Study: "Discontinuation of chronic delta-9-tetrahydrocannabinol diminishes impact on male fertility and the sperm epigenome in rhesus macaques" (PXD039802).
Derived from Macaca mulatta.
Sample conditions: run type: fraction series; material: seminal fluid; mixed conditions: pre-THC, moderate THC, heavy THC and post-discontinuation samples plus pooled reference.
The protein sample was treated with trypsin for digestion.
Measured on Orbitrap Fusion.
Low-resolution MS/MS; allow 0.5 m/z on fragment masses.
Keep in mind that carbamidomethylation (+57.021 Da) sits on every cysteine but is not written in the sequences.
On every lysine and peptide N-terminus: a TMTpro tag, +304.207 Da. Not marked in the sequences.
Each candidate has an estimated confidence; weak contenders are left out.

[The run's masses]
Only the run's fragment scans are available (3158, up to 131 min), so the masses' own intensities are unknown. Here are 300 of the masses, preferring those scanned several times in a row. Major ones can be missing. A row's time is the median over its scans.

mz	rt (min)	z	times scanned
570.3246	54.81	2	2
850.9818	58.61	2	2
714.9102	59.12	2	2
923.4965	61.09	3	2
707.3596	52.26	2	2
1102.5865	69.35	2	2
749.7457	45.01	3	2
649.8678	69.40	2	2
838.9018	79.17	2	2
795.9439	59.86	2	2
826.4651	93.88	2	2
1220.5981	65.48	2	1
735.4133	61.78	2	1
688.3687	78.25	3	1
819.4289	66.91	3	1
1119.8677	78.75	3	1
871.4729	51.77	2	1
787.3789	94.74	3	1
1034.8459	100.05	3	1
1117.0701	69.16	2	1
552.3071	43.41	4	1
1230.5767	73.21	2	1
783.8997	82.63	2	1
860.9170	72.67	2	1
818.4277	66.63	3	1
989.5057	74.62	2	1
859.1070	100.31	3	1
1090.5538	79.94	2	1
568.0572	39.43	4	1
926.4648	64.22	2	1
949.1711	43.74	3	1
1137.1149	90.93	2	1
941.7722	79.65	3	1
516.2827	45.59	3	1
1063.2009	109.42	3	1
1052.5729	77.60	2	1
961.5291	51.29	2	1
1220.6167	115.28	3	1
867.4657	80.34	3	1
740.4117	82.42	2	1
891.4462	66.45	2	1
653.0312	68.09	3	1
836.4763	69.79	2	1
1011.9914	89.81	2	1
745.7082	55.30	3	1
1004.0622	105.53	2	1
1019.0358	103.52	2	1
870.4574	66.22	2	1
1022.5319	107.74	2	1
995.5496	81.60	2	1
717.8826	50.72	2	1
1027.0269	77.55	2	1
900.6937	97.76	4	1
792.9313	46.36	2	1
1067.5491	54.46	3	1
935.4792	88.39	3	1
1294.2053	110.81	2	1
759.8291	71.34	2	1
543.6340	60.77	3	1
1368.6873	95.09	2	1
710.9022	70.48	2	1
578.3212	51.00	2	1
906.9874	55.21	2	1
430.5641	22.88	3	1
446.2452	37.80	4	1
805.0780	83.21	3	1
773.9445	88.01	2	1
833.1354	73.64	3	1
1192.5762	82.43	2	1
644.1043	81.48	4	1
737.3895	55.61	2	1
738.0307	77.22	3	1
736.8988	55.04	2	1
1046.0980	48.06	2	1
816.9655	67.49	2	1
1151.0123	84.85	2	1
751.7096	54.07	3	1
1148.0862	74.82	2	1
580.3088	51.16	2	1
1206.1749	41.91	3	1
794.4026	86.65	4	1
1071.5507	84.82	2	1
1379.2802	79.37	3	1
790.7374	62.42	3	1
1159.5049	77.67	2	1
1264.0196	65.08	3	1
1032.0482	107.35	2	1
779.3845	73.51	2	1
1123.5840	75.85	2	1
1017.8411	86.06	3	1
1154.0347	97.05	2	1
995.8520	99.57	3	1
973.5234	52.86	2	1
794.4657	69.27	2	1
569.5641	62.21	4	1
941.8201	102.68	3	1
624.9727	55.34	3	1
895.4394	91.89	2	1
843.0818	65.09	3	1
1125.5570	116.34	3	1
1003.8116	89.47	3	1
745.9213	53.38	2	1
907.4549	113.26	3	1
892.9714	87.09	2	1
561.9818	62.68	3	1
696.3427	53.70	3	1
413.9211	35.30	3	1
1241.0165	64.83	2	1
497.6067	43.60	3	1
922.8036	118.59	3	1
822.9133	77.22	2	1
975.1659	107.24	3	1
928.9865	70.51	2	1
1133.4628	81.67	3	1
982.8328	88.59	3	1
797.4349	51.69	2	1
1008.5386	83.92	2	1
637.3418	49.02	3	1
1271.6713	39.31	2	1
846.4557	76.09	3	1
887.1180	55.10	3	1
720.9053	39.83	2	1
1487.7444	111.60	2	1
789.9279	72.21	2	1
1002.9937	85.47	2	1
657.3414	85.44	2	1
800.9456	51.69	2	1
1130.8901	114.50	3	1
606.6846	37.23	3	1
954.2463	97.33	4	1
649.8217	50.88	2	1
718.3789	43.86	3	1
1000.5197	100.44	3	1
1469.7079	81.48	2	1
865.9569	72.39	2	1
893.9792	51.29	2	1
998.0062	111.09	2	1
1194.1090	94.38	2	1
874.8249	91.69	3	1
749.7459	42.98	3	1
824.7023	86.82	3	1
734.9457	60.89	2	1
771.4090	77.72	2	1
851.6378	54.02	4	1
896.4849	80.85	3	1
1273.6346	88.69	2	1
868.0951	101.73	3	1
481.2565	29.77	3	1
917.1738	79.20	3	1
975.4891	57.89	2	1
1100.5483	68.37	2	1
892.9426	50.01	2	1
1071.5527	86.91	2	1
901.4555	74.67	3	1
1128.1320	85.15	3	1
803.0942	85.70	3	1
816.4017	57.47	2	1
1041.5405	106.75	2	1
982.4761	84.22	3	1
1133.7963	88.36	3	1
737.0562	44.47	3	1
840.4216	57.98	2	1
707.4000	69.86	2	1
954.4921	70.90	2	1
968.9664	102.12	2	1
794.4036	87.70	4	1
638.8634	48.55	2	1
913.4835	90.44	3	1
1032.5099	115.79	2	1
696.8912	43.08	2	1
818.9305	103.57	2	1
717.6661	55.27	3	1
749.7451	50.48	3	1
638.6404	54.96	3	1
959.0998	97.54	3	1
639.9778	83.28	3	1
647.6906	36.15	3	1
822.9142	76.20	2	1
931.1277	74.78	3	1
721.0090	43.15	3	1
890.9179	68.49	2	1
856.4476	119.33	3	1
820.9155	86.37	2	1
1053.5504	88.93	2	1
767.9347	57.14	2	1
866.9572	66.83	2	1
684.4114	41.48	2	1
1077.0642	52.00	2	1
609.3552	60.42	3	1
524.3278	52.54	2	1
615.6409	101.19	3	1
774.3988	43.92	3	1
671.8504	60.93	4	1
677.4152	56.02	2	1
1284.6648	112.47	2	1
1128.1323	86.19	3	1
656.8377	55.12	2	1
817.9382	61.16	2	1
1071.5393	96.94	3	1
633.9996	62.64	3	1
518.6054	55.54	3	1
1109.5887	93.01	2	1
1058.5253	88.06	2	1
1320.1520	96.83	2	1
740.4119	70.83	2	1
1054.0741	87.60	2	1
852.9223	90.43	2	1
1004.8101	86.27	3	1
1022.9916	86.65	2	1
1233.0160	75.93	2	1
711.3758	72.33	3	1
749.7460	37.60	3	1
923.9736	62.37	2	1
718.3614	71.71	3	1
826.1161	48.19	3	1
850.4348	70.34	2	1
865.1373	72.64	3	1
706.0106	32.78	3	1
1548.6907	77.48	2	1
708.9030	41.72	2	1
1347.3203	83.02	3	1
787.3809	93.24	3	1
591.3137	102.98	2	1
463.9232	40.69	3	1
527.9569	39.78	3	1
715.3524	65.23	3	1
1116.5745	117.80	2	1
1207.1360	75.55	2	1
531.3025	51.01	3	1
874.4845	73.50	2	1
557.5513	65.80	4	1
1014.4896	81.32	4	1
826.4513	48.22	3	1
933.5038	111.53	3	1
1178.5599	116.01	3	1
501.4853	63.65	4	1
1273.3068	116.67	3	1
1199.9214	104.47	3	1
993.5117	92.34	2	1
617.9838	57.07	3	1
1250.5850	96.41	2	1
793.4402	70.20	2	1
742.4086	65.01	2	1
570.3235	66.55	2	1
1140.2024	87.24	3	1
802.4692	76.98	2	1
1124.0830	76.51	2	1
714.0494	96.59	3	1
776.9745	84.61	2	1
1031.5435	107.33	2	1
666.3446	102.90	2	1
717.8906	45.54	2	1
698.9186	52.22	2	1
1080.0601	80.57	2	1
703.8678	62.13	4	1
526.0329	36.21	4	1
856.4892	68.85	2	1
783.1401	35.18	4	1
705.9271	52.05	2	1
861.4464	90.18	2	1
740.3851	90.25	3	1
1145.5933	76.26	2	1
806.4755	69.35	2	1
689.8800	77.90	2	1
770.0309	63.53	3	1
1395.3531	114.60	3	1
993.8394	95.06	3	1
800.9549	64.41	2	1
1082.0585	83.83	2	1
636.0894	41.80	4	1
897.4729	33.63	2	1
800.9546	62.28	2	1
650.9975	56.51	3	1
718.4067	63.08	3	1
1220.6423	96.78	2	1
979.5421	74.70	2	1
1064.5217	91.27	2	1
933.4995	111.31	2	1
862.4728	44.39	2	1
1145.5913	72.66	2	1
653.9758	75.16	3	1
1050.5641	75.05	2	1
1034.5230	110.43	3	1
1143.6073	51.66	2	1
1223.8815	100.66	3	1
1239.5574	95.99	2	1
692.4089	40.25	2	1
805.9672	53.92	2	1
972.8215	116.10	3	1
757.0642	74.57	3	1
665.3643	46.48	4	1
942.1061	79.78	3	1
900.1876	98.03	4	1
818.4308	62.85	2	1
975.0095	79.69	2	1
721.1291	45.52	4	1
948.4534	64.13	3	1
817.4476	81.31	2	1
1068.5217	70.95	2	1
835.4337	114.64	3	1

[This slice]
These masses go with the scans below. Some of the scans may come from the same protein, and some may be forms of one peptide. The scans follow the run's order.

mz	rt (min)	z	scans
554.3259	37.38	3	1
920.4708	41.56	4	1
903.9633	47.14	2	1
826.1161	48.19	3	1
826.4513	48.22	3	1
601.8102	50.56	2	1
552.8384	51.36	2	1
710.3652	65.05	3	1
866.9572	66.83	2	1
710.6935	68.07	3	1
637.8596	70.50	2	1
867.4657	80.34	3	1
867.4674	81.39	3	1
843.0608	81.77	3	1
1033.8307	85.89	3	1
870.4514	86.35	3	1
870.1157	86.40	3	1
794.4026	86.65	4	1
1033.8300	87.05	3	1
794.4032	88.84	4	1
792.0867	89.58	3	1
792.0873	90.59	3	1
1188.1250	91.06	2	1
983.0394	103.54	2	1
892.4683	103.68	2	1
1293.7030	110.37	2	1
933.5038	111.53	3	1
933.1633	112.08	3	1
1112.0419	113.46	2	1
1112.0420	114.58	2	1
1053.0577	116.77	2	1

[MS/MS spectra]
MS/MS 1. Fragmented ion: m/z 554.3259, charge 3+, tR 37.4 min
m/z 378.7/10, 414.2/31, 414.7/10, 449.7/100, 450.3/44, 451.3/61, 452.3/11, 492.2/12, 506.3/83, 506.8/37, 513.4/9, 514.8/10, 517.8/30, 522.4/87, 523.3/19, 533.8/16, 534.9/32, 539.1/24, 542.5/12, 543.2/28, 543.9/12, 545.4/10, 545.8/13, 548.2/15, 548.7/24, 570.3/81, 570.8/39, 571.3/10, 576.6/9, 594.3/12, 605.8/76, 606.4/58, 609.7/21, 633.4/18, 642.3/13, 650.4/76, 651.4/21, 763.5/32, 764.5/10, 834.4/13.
Top hit: AEHNAALQAK (almost certain, 99%)
Ions assigned: 451.3: y1; 522.4: y2; 650.4: y3; 763.5: y4; 834.4: y5; 642.3: b3; 378.7: b4++; 414.2: b5++; 449.7: b6++; 506.3: b7++; 570.3: b8++; 605.8: b9++; 633.4: y3-NH3; 452.3: y1 isotope; 523.3: y2 isotope; 651.4: y3 isotope; 764.5: y4 isotope

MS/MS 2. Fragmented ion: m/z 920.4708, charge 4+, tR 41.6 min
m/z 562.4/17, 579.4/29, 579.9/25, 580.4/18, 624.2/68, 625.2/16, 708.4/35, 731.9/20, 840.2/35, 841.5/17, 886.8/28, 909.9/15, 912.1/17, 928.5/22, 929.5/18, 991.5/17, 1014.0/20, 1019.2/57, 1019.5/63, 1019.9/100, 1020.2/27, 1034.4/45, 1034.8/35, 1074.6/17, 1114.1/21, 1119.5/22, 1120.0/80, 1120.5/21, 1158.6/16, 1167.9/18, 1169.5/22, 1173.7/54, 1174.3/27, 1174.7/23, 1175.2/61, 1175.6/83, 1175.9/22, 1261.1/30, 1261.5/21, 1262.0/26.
Top hit: no confident match

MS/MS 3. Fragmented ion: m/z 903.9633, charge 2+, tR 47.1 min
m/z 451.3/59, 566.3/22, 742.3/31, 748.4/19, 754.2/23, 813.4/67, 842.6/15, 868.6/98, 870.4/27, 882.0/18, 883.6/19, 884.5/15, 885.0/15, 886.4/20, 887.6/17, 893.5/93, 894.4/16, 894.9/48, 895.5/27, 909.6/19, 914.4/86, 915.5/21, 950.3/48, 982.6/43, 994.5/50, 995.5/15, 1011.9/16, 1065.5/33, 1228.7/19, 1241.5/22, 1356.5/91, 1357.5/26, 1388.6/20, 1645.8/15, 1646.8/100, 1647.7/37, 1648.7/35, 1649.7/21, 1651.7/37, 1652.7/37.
Top hit: NCYATPTEDK (almost certain, 99%)
Ions assigned: 451.3: y1; 566.3: y2; 893.5: y5; 994.5: y6; 1065.5: y7; 1228.7: y8; 1388.6: y9; 742.3: b3; 813.4: b4; 914.4: b5; 1241.5: b8; 1356.5: b9; 886.4: a5; 894.9: parent-H2O++; 894.4: y5 isotope; 915.5: b5 isotope; 995.5: y6 isotope; 1357.5: b9 isotope

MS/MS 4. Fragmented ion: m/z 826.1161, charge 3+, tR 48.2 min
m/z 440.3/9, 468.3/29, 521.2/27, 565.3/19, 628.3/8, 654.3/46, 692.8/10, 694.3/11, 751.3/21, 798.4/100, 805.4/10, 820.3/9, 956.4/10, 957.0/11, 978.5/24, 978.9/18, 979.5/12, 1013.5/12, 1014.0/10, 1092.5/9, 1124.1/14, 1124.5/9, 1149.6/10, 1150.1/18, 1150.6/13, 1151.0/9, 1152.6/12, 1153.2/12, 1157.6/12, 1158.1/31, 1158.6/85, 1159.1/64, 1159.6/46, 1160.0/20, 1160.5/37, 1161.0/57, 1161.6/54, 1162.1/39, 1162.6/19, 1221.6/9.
Top hit: TDSLQNEEKEENK (highly likely, 90%)
Ions assigned: 565.3: y2; 694.3: y3; 628.3: y5++; 692.8: y6++; 978.5: y11++; 521.2: b2; 1092.5: b7; 1221.6: b8; 957.0: b11++; 1013.5: b12++; 805.4: y4-H2O or y8-H2O++; 820.3: parent-H2O+++

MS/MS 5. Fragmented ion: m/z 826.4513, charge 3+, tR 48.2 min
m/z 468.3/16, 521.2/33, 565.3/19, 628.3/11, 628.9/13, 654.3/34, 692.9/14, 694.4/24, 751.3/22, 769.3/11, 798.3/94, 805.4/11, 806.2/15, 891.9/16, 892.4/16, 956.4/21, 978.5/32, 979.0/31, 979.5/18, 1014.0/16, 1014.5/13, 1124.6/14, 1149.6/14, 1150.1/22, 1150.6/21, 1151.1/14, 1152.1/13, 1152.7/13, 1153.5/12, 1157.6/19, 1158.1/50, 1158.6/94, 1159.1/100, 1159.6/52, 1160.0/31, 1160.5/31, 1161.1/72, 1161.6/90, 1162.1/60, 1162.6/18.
Top hit: TDSLQNEEKEENK isolated at M+1 (more likely than not, 80%)
Ions assigned: 565.3: y2; 694.4: y3; 628.3: y5++; 692.9: y6++; 978.5: y11++; 521.2: b2; 891.9: b10++; 956.4: b11++; 805.4: y4-H2O or y8-H2O++

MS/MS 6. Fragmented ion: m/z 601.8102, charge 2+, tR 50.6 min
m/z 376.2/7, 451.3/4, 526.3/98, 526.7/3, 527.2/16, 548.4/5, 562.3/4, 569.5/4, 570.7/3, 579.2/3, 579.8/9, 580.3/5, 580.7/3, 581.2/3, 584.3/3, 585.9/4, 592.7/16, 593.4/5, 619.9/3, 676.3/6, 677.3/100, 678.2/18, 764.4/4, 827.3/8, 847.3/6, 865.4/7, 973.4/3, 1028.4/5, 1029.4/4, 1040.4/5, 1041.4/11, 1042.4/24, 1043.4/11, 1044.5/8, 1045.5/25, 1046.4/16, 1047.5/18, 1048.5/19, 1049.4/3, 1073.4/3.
Top hit: AWDSTYR (almost certain, 99%)
Ions assigned: 526.3: y4; 827.3: y6; 376.2: b1; 562.3: b2; 677.3: b3; 764.4: b4; 865.4: b5; 1028.4: b6; 847.3: b5-H2O; 592.7: parent-H2O++; 678.2: b3 isotope; 1029.4: b6 isotope

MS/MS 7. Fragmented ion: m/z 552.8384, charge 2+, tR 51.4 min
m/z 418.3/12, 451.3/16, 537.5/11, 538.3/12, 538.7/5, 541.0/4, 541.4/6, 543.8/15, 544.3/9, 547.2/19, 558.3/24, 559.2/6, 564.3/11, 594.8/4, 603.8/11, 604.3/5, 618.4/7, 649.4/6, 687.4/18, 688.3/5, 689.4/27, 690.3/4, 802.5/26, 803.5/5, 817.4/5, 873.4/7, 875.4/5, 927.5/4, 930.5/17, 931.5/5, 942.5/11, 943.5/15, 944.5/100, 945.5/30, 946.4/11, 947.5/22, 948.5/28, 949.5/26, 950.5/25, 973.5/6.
Top hit: LEAAIQR (about even, 50%); or LEAALQR (about even, 50%)
Leucine and isoleucine cannot be told apart here.
Ions assigned under the best match: 558.3: y5; 687.4: y6; 418.3: b1; 547.2: b2; 618.4: b3; 689.4: b4; 802.5: b5; 930.5: b6; 543.8: parent-H2O++; 559.2: y5 isotope; 688.3: y6 isotope; 690.3: b4 isotope; 803.5: b5 isotope; 931.5: b6 isotope

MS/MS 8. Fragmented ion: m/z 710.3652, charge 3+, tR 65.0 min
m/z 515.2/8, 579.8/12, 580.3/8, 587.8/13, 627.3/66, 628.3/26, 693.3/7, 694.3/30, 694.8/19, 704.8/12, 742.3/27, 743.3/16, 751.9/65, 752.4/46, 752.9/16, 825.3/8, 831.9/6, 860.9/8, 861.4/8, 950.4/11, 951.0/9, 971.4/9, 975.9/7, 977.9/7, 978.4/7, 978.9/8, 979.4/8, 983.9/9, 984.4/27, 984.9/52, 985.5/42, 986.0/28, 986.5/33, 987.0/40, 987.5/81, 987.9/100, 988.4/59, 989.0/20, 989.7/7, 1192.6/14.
Top hit: YKEENDDFASFR (almost certain, 99%)
Ions assigned: 627.3: y5; 742.3: y6; 971.4: y8; 831.9: y11++; 515.2: b3++; 579.8: b4++; 694.3: b6++; 751.9: b7++; 825.3: b8++; 861.4: b9++; 977.9: b11++; 628.3: y5 isotope; 743.3: y6 isotope

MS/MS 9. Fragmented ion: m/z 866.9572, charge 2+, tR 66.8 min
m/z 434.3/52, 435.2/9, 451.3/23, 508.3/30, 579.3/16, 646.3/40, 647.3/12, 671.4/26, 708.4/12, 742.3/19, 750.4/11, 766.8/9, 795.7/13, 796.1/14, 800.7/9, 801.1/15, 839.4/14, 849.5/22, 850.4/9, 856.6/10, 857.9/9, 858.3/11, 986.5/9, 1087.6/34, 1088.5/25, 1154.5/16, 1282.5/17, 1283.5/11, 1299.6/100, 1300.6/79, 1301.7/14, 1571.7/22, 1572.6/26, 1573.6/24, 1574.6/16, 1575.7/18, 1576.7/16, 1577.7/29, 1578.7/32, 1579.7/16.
Top hit: EPDTFMEQK (almost certain, 99%)
Ions assigned: 451.3: y1; 579.3: y2; 708.4: y3; 839.4: y4; 986.5: y5; 1087.6: y6; 1299.6: y8; 434.3: b1; 646.3: b3; 1154.5: b7; 1282.5: b8; 857.9: parent-H2O++; 435.2: b1 isotope; 647.3: b3 isotope; 1088.5: y6 isotope; 1283.5: b8 isotope; 1300.6: y8 isotope

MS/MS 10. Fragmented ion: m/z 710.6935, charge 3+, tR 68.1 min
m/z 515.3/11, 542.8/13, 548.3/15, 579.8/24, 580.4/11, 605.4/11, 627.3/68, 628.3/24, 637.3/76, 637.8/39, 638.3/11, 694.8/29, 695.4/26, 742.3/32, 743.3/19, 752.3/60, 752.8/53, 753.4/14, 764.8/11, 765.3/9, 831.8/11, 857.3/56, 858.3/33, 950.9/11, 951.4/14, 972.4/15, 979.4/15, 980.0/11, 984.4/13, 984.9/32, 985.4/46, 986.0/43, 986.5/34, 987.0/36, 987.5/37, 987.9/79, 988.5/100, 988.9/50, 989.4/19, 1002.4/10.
Relative to scan 8, the neutral mass is about 0.98 Da heavier. Shared peaks include that scan's b3++, b4++, b6++, b7++, y5, y6 and y11++.
Top hit: YKEEN(+0.98)DDFASFR (almost certain, 98%)
Ions assigned: 627.3: y5; 742.3: y6; 857.3: y7; 972.4: y8; 831.8: y11++; 515.3: b3++; 579.8: b4++; 637.3: b5++; 694.8: b6++; 752.3: b7++; 628.3: y5 isotope; 743.3: y6 isotope; 858.3: y7 isotope

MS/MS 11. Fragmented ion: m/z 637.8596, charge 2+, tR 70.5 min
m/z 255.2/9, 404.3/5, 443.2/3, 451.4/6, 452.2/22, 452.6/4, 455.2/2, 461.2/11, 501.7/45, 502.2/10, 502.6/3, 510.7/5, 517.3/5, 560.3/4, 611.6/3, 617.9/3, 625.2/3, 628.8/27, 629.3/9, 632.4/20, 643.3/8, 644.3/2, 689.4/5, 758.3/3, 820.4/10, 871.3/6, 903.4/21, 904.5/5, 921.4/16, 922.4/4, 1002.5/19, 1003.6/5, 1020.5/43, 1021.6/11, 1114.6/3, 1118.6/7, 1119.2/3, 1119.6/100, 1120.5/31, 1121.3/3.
Top hit: VIDGMTVVH (almost certain, 99%)
Ions assigned: 255.2: y2; 455.2: y4; 643.3: y6; 758.3: y7; 871.3: y8; 404.3: b1; 517.3: b2; 632.4: b3; 689.4: b4; 820.4: b5; 921.4: b6; 1020.5: b7; 1119.6: b8; 903.4: b6-H2O; 1002.5: b7-H2O; 628.8: parent-H2O++; 644.3: y6 isotope; 904.5: b6-H2O isotope; 922.4: b6 isotope; 1021.6: b7 isotope; 1120.5: b8 isotope

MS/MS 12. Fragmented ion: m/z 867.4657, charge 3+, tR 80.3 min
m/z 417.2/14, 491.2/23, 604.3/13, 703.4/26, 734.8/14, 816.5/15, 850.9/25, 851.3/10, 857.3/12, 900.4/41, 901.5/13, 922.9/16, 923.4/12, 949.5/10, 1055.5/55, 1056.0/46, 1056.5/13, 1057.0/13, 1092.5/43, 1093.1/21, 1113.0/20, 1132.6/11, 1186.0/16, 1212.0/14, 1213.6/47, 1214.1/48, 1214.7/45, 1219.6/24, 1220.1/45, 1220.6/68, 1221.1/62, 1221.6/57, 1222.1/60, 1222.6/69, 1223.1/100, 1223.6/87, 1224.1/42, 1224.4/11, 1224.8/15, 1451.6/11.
Top hit: ADLVLSTQPGREEGSPLELER (almost certain, 99%)
Ions assigned: 417.2: y3; 900.4: y8; 734.8: y13++; 949.5: y17++; 1055.5: y19++; 1113.0: y20++; 491.2: b2; 604.3: b3; 703.4: b4; 816.5: b5; 1132.6: b8; 850.9: b13++; 922.9: b15++; 1092.5: b18++; 1214.1: b20++; 1451.6: y13-NH3; 901.5: y8 isotope

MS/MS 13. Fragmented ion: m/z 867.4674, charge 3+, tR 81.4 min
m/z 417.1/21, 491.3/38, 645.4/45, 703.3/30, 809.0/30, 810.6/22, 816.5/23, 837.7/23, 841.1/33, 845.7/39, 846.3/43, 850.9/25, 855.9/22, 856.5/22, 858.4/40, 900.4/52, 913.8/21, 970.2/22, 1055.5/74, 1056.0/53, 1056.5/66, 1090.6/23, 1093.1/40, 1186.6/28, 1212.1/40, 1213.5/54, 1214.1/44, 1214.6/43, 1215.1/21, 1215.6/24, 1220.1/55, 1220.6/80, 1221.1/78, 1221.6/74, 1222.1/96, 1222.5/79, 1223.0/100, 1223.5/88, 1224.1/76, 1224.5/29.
The same precursor as scan 12. Recurring here: that scan's b2, b4, b5, b13++, y3, y8 and y19++.
Top hit: ADLVLSTQPGREEGSPLELER (highly likely, 90%)
Ions assigned: 417.1: y3; 900.4: y8; 1055.5: y19++; 491.3: b2; 703.3: b4; 816.5: b5; 850.9: b13++; 1213.5: b20++; 913.8: b15-H2O++

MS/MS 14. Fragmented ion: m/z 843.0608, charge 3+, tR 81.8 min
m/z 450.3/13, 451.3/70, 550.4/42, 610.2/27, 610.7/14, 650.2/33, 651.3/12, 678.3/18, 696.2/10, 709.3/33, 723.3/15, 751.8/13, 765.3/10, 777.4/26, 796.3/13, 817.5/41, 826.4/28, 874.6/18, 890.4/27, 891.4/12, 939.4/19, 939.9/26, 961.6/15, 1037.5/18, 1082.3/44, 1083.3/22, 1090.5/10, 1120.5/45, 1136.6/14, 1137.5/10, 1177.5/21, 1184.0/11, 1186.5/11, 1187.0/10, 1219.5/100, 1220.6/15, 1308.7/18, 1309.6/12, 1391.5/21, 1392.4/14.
Top hit: CVNVIFVGDHGMEDVTCDR (almost certain, 99%)
Ions assigned: 650.2: y5; 765.3: y6; 1082.3: y9; 1219.5: y10; 610.2: y10++; 1391.5: y12; 696.2: y12++; 678.3: b3; 777.4: b4; 890.4: b5; 1037.5: b6; 1136.6: b7; 1308.7: b9; 723.3: b10++; 751.8: b11++; 817.5: b12++; 939.9: b14++; 1177.5: b18++; 651.3: y5 isotope; 891.4: b5 isotope; 1083.3: y9 isotope; 1137.5: b7 isotope; 1220.6: y10 isotope; 1309.6: b9 isotope; 1392.4: y12 isotope

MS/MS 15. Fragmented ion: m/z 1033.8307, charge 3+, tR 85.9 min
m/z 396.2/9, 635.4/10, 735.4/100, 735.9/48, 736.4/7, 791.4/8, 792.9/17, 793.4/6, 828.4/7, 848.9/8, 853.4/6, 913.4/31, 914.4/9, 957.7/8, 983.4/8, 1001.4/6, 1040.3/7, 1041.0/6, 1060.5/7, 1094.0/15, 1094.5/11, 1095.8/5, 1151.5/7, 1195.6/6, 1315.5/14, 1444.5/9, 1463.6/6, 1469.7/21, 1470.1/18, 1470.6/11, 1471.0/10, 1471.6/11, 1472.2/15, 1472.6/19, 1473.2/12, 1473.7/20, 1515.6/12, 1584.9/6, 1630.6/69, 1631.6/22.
Top hit: GYWSDWSEEAN(+0.98)GITYEDRPSK (almost certain, 98%)
Ions assigned: 635.4: y3; 791.4: y4; 396.2: y4++; 1469.7: y10; 735.4: y10++; 1584.9: y11; 792.9: y11++; 828.4: y12++; 957.7: y14++; 1001.4: y15++; 1094.0: y16++; 1151.5: y17++; 1195.6: y18++; 913.4: b5; 1315.5: b8; 1444.5: b9; 1515.6: b10; 1630.6: b11; 914.4: b5 isotope; 1631.6: b11 isotope

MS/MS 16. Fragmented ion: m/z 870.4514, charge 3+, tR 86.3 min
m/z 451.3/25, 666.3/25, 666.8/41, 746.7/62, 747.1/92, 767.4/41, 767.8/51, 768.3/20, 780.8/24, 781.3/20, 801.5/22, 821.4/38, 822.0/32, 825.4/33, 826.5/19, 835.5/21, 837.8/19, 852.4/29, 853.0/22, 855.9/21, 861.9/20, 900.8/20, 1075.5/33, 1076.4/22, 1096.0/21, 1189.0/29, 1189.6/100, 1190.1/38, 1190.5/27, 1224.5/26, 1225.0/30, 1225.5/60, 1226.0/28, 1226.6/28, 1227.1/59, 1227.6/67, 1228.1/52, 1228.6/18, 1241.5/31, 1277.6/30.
Top hit: DLQELGDSDKYFIEDGR isolated at M+1 (about even, 60%)
Ions assigned: 666.8: y8++; 767.8: y10++; 825.4: y11++; 1075.5: b7; 1277.6: b9; 855.9: b10++; 1189.0: b15++; 1076.4: b7 isotope

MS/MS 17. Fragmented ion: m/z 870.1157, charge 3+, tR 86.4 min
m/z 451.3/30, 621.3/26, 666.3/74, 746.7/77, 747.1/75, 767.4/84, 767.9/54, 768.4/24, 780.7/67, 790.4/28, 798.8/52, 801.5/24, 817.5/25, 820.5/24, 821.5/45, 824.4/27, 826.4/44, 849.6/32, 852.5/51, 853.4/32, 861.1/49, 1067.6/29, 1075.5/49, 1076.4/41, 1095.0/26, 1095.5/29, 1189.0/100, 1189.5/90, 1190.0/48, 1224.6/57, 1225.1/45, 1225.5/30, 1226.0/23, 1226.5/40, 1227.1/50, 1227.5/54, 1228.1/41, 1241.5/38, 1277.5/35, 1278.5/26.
Top hit: DLQELGDSDKYFIEDGR (more likely than not, 80%)
Ions assigned: 666.3: y8++; 767.4: y10++; 1095.5: y16++; 790.4: b4; 1075.5: b7; 1277.5: b9; 1189.0: b15++; 1076.4: b7 isotope; 1278.5: b9 isotope

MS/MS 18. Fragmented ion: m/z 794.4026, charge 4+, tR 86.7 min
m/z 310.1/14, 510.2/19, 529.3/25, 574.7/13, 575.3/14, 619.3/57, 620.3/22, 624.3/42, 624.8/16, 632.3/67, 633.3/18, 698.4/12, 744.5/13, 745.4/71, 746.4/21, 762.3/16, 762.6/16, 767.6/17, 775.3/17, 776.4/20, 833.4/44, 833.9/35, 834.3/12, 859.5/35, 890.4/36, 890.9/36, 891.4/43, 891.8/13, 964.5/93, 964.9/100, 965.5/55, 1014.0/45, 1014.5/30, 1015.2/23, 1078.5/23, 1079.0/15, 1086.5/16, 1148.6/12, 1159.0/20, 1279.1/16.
Top hit: DLVINCEVFDPQEHGNIN(+0.98)GVPPHLR (highly likely, 90%)
Ions assigned: 619.3: y5; 310.1: y5++; 775.3: y7; 890.4: y8; 833.4: y15++; 891.4: y16++; 964.9: y17++; 1014.0: y18++; 1078.5: y19++; 1159.0: y20++; 632.3: b3; 745.4: b4; 859.5: b5; 510.2: b6++; 1148.6: b7; 574.7: b7++; 624.3: b8++; 1086.5: b16++; 1279.1: b20++; 776.4: y14-NH3++ or y14-H2O++; 620.3: y5 isotope; 633.3: b3 isotope; 746.4: b4 isotope

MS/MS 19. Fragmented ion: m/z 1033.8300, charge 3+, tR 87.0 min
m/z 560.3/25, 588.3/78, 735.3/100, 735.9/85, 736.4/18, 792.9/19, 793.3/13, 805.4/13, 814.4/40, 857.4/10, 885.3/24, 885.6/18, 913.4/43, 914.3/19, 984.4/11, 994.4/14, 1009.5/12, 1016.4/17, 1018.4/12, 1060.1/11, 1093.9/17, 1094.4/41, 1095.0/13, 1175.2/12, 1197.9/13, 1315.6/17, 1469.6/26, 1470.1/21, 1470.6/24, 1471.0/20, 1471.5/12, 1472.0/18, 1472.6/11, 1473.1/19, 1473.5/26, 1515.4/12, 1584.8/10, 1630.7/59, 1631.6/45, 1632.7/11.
The same precursor as scan 15. Recurring here: that scan's b5, b8, b11, y10, y10++, y11, y11++ and y16++.
Top hit: GYWSDWSEEAN(+0.98)GITYEDRPSK (about even, 55%)
Ions assigned: 1469.6: y10; 735.3: y10++; 1584.8: y11; 792.9: y11++; 1094.4: y16++; 913.4: b5; 1315.6: b8; 1630.7: b11; 914.3: b5 isotope; 1631.6: b11 isotope

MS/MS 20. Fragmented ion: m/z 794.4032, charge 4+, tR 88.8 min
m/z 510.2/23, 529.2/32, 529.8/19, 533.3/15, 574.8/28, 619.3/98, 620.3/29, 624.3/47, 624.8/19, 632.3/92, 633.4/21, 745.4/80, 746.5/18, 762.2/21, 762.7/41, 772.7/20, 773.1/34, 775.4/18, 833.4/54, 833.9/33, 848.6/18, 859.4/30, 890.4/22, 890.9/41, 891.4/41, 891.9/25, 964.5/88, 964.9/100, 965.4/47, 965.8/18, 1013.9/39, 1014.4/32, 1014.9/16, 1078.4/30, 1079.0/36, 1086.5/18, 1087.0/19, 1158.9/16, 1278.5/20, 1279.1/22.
Same precursor as scan 18, but 2 min later. Shared peaks include scan 18's y5, y7, y8, y15++, y17++, y18++, y19++ and y20++.
Top hit: DLVINCEVFDPQEHGNIN(+0.98)GVPPHLR (highly likely, 90%)
Ions assigned: 619.3: y5; 775.4: y7; 890.4: y8; 833.4: y15++; 890.9: y16++; 964.9: y17++; 1013.9: y18++; 1079.0: y19++; 1158.9: y20++; 772.7: y20+++; 848.6: y22+++; 533.3: b2; 632.3: b3; 745.4: b4; 859.4: b5; 510.2: b6++; 574.8: b7++; 1087.0: b16++; 1279.1: b20++; 620.3: y5 isotope; 633.4: b3 isotope; 746.5: b4 isotope

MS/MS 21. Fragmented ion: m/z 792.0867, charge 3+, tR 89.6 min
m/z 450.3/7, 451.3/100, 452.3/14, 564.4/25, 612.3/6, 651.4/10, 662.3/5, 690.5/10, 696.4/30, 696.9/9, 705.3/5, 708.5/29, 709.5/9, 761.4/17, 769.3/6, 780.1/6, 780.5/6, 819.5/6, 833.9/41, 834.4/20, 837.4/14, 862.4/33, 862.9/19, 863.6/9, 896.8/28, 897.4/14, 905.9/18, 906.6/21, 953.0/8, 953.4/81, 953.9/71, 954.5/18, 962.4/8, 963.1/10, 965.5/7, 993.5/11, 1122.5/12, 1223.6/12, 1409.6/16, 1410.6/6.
Top hit: EEVVTMETWQEGSLK (almost certain, 99%)
Ions assigned: 451.3: y1; 564.4: y2; 651.4: y3; 708.5: y4; 837.4: y5; 965.5: y6; 906.6: y13++; 662.3: b3; 761.4: b4; 993.5: b6; 1122.5: b7; 1223.6: b8; 612.3: b8++; 1409.6: b9; 705.3: b9++; 769.3: b10++; 833.9: b11++; 905.9: b13++; 690.5: y4-H2O; 819.5: y5-H2O; 696.4: b9-H2O++; 896.8: b13-H2O++; 953.4: b14-H2O++; 862.4: b5 or b12++; 452.3: y1 isotope; 709.5: y4 isotope; 1410.6: b9 isotope

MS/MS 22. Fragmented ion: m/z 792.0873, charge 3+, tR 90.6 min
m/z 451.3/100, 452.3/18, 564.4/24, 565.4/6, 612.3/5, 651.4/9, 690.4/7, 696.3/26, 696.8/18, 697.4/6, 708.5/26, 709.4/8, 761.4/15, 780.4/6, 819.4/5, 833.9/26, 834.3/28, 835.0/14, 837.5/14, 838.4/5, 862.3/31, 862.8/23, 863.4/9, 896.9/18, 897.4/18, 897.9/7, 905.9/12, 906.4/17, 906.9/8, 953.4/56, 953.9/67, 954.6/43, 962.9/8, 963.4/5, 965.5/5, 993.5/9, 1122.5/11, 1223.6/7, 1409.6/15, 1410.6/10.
The same precursor as scan 21. Recurring here: scan 21's b11++, b13++, y1, y2, y3, y4, y5 and y6.
Top hit: EEVVTMETWQEGSLK (almost certain, 99%)
Ions assigned: 451.3: y1; 564.4: y2; 651.4: y3; 708.5: y4; 837.5: y5; 965.5: y6; 761.4: b4; 993.5: b6; 1122.5: b7; 1223.6: b8; 612.3: b8++; 1409.6: b9; 834.3: b11++; 862.8: b12++; 905.9: b13++; 962.9: b14++; 690.4: y4-H2O; 819.4: y5-H2O; 696.3: b9-H2O++; 896.9: b13-H2O++; 953.9: b14-H2O++; 452.3: y1 isotope; 565.4: y2 isotope; 709.4: y4 isotope; 838.4: y5 isotope; 1410.6: b9 isotope

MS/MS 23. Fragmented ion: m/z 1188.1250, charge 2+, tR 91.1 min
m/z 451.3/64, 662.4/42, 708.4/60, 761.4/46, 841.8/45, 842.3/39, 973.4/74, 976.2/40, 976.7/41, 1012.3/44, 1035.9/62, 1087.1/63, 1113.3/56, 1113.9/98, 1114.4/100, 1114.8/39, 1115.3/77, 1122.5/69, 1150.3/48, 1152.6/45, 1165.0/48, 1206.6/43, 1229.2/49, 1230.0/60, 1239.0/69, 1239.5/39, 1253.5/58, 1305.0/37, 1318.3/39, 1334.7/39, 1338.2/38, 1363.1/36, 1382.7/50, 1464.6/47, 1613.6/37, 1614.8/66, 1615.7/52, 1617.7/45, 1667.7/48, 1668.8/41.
Compared with scan 22, this peptide measures about 1.00 Da heavier. The peaks in common include that scan's b4, b7, y1 and y4.
Top hit: EEVVTMETWQ(+0.98)EGSLK (highly likely, 85%)
Ions assigned: 451.3: y1; 708.4: y4; 1152.6: y7; 1253.5: y8; 1382.7: y9; 1614.8: y11; 662.4: b3; 761.4: b4; 1122.5: b7; 1667.7: b11; 1615.7: y11 isotope; 1668.8: b11 isotope

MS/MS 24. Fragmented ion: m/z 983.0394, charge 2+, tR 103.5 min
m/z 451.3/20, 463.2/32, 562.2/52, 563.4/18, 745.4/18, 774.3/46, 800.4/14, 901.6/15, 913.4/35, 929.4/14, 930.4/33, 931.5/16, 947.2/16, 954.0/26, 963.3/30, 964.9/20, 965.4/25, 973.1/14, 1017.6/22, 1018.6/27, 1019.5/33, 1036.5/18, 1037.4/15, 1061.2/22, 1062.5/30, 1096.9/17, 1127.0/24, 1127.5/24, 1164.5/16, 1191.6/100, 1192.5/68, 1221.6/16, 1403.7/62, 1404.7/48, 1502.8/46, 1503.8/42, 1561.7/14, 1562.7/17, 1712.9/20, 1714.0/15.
Top hit: VVEISVMEPDVPLPH (almost certain, 99%)
Ions assigned: 463.2: y4; 562.2: y5; 774.3: y7; 1561.7: y14; 745.4: b4; 931.5: b6; 1062.5: b7; 1191.6: b8; 1403.7: b10; 1502.8: b11; 1712.9: b13; 913.4: b6-H2O; 563.4: y5 isotope; 1192.5: b8 isotope; 1404.7: b10 isotope; 1503.8: b11 isotope; 1714.0: b13 isotope

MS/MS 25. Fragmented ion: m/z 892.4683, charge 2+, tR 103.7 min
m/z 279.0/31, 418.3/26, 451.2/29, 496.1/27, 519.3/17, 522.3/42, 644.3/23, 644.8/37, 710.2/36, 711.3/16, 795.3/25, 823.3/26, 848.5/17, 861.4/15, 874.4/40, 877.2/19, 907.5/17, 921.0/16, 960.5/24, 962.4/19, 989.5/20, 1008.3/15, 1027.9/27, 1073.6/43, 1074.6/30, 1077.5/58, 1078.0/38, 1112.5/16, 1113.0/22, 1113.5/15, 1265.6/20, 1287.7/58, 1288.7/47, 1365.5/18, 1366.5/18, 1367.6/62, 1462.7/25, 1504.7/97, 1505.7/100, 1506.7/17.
Top hit: not identified

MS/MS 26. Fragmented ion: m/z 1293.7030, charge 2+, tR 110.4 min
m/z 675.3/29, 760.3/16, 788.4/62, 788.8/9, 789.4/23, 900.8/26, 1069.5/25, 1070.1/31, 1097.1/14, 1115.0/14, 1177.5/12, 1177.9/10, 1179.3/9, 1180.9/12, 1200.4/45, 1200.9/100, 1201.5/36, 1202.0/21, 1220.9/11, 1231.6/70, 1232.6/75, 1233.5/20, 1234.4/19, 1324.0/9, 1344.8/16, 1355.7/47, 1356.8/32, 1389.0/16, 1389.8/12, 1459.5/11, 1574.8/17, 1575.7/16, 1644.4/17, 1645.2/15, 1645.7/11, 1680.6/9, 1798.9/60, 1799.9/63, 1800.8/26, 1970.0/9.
Top hit: AELGIPLEEVPPEEINYLTR (about even, 60%)
Ions assigned: 1231.6: y10; 1798.9: y15; 675.3: b4; 788.4: b5; 1355.7: b10; 1097.1: y19-H2O++; 760.3: a5; 1356.8: b10 isotope; 1799.9: y15 isotope

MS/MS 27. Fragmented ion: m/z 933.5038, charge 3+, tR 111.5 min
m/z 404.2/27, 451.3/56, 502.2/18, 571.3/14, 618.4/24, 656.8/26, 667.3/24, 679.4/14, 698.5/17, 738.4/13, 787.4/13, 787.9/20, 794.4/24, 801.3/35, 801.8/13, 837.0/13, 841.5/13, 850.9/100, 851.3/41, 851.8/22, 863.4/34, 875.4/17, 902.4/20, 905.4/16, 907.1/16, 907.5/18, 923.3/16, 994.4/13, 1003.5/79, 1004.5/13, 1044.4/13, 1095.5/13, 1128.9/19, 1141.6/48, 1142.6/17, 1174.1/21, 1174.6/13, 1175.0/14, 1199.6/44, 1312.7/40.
Top hit: VPANLENVGFEVETAEDDLK isolated at M+1 (highly likely, 90%)
Ions assigned: 451.3: y1; 679.4: y3; 794.4: y4; 923.3: y5; 994.4: y6; 1095.5: y7; 404.2: b1; 1141.6: b8; 571.3: b8++; 787.9: b12++; 902.4: b14++; 1174.1: b19++; 905.4: y5-H2O; 1142.6: b8 isotope

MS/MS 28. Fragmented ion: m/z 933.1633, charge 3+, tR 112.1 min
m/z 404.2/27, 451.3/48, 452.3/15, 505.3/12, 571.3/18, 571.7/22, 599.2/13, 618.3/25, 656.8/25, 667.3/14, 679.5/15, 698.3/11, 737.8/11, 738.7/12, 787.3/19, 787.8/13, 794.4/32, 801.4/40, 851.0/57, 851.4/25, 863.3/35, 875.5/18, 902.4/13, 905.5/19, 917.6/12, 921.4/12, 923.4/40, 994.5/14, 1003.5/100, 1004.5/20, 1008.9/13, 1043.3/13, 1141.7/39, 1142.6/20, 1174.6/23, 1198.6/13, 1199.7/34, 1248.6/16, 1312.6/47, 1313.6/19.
Top hit: VPANLENVGFEVETAEDDLK (highly likely, 90%)
Ions assigned: 451.3: y1; 679.5: y3; 794.4: y4; 923.4: y5; 994.5: y6; 404.2: b1; 1141.7: b8; 571.3: b8++; 1198.6: b9; 737.8: b11++; 787.3: b12++; 902.4: b14++; 905.5: y5-H2O; 452.3: y1 isotope; 1142.6: b8 isotope

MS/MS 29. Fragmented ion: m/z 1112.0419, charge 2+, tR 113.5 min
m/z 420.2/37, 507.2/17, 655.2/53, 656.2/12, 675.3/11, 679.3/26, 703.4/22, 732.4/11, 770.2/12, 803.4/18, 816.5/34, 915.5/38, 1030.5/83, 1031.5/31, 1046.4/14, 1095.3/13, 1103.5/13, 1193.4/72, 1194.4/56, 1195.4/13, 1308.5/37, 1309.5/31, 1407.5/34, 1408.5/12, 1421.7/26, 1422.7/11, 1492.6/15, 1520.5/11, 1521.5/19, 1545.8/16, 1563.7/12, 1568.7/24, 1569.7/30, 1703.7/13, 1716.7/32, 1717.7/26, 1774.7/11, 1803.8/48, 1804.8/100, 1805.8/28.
Top hit: DSPVLVDFFEDTESYR (almost certain, 99%)
Ions assigned: 655.2: y5; 770.2: y6; 1046.4: y8; 1193.4: y9; 1308.5: y10; 1407.5: y11; 1520.5: y12; 1716.7: y14; 1803.8: y15; 420.2: b1; 507.2: b2; 703.4: b4; 816.5: b5; 915.5: b6; 1030.5: b7; 1568.7: b11; 675.3: a4; 656.2: y5 isotope; 1031.5: b7 isotope; 1194.4: y9 isotope; 1309.5: y10 isotope; 1408.5: y11 isotope; 1717.7: y14 isotope

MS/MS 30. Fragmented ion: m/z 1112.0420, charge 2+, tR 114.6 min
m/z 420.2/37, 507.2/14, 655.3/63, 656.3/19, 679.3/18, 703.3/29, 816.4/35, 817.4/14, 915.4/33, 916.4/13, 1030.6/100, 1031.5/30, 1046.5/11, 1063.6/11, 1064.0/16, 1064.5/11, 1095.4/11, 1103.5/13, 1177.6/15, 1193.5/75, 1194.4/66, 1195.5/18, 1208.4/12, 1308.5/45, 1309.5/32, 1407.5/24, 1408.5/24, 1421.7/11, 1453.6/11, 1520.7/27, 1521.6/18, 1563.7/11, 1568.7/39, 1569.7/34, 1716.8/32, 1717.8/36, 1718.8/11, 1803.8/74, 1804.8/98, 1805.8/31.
The same precursor as scan 29. Recurring here: scan 29's y5, y8, y9, y10, y11, y12, y14 and y15.
Top hit: DSPVLVDFFEDTESYR (almost certain, 99%)
Ions assigned: 655.3: y5; 1046.5: y8; 1193.5: y9; 1308.5: y10; 1407.5: y11; 1520.7: y12; 1716.8: y14; 1803.8: y15; 420.2: b1; 507.2: b2; 703.3: b4; 816.4: b5; 915.4: b6; 1030.6: b7; 1177.6: b8; 1453.6: b10; 1568.7: b11; 656.3: y5 isotope; 817.4: b5 isotope; 916.4: b6 isotope; 1031.5: b7 isotope; 1194.4: y9 isotope; 1309.5: y10 isotope; 1408.5: y11 isotope; 1521.6: y12 isotope; 1569.7: b11 isotope; 1717.8: y14 isotope; 1804.8: y15 isotope

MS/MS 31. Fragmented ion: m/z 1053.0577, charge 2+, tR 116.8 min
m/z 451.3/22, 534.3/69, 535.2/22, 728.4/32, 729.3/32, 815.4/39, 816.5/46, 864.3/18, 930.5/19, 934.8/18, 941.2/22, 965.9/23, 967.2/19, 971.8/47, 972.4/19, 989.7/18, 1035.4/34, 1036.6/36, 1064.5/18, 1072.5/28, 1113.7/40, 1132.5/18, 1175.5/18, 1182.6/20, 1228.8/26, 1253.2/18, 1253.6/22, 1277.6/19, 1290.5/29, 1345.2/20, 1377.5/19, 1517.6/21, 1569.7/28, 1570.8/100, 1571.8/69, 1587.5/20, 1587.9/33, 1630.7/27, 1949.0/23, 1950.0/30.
Top hit: AVLLDEDDDLWVELR (highly likely, 90%)
Ions assigned: 815.4: y6; 930.5: y7; 1517.6: y12; 1630.7: y13; 816.5: b5; 1175.5: b8; 1290.5: b9

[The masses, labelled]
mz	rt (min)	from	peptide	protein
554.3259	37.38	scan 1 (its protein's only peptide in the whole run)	AEHNAALQAK	XXYLT1 (rests on one peptide)
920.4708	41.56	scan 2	unlabelled	-
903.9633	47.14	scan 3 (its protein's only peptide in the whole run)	NCYATPTEDK	Pancreatic zymogen granule membrane protein GP-2 (G7NPY1) (rests on one peptide)
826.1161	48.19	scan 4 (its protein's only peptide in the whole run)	TDSLQNEEKEENK	SPA17 (rests on one peptide)
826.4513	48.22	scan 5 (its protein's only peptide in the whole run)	TDSLQNEEKEENK isolated at M+1 (uncertain)	SPA17, if the peptide is right (rests on one peptide)
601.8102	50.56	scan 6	AWDSTYR	CDH1
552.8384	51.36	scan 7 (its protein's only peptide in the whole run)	LEAAIQR (I or L uncertain)	KRT8 (or a close relative) (rests on one peptide)
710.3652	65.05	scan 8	YKEENDDFASFR	HRG
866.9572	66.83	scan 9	EPDTFMEQK	CDH1
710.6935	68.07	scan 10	YKEEN(+0.98)DDFASFR	HRG
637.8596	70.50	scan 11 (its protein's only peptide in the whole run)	VIDGMTVVH	PPIC (rests on one peptide)
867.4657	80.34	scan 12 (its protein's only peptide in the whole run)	ADLVLSTQPGREEGSPLELER	Amino acid transporter heavy chain SLC3A2 (G7NCR8) (rests on one peptide)
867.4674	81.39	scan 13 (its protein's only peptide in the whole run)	ADLVLSTQPGREEGSPLELER	Amino acid transporter heavy chain SLC3A2 (G7NCR8) (rests on one peptide)
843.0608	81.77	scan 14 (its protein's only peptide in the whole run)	CVNVIFVGDHGMEDVTCDR	ENPP2 (rests on one peptide)
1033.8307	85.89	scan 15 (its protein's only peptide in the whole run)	GYWSDWSEEAN(+0.98)GITYEDRPSK	IL6ST (rests on one peptide)
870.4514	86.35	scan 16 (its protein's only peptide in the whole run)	DLQELGDSDKYFIEDGR isolated at M+1 (uncertain)	L1CAM, if the peptide is right (rests on one peptide)
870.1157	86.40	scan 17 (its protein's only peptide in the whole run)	DLQELGDSDKYFIEDGR (uncertain)	L1CAM, if the peptide is right (rests on one peptide)
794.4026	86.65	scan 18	DLVINCEVFDPQEHGNIN(+0.98)GVPPHLR	HRG
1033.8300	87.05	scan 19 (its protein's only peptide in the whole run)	GYWSDWSEEAN(+0.98)GITYEDRPSK (uncertain)	IL6ST, if the peptide is right (rests on one peptide)
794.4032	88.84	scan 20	DLVINCEVFDPQEHGNIN(+0.98)GVPPHLR	HRG
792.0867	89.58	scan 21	EEVVTMETWQEGSLK	GSTP1
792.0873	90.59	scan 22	EEVVTMETWQEGSLK	GSTP1
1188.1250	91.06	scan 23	EEVVTMETWQ(+0.98)EGSLK	GSTP1
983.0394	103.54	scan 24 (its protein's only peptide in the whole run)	VVEISVMEPDVPLPH	PGAP6 (rests on one peptide)
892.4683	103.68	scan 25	unlabelled	-
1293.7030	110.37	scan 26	AELGIPLEEVPPEEINYLTR (uncertain)	Isopentenyl-diphosphate Delta-isomerase 1 (G7N1H2), if the peptide is right
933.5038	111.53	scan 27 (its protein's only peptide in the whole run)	VPANLENVGFEVETAEDDLK isolated at M+1	Complement component C6 (F7HG52) (rests on one peptide)
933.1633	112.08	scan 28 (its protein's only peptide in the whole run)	VPANLENVGFEVETAEDDLK	Complement component C6 (F7HG52) (rests on one peptide)
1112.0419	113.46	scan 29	DSPVLVDFFEDTESYR	a variant or close relative of HRG
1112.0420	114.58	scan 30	DSPVLVDFFEDTESYR	a variant or close relative of HRG
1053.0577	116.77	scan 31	AVLLDEDDDLWVELR	STXBP2

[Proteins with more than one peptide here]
- Scans 6 and 9: 2 peptides of Cadherin-1 (CDH1, F7H4U0). These scans cover residues 102-108 and 512-520 of its 882 residues.
- Scans 8, 10, 18, 20, 29 and 30: 3 peptides of Histidine-rich glycoprotein (HRG, F6ZZL9) or of its close relatives.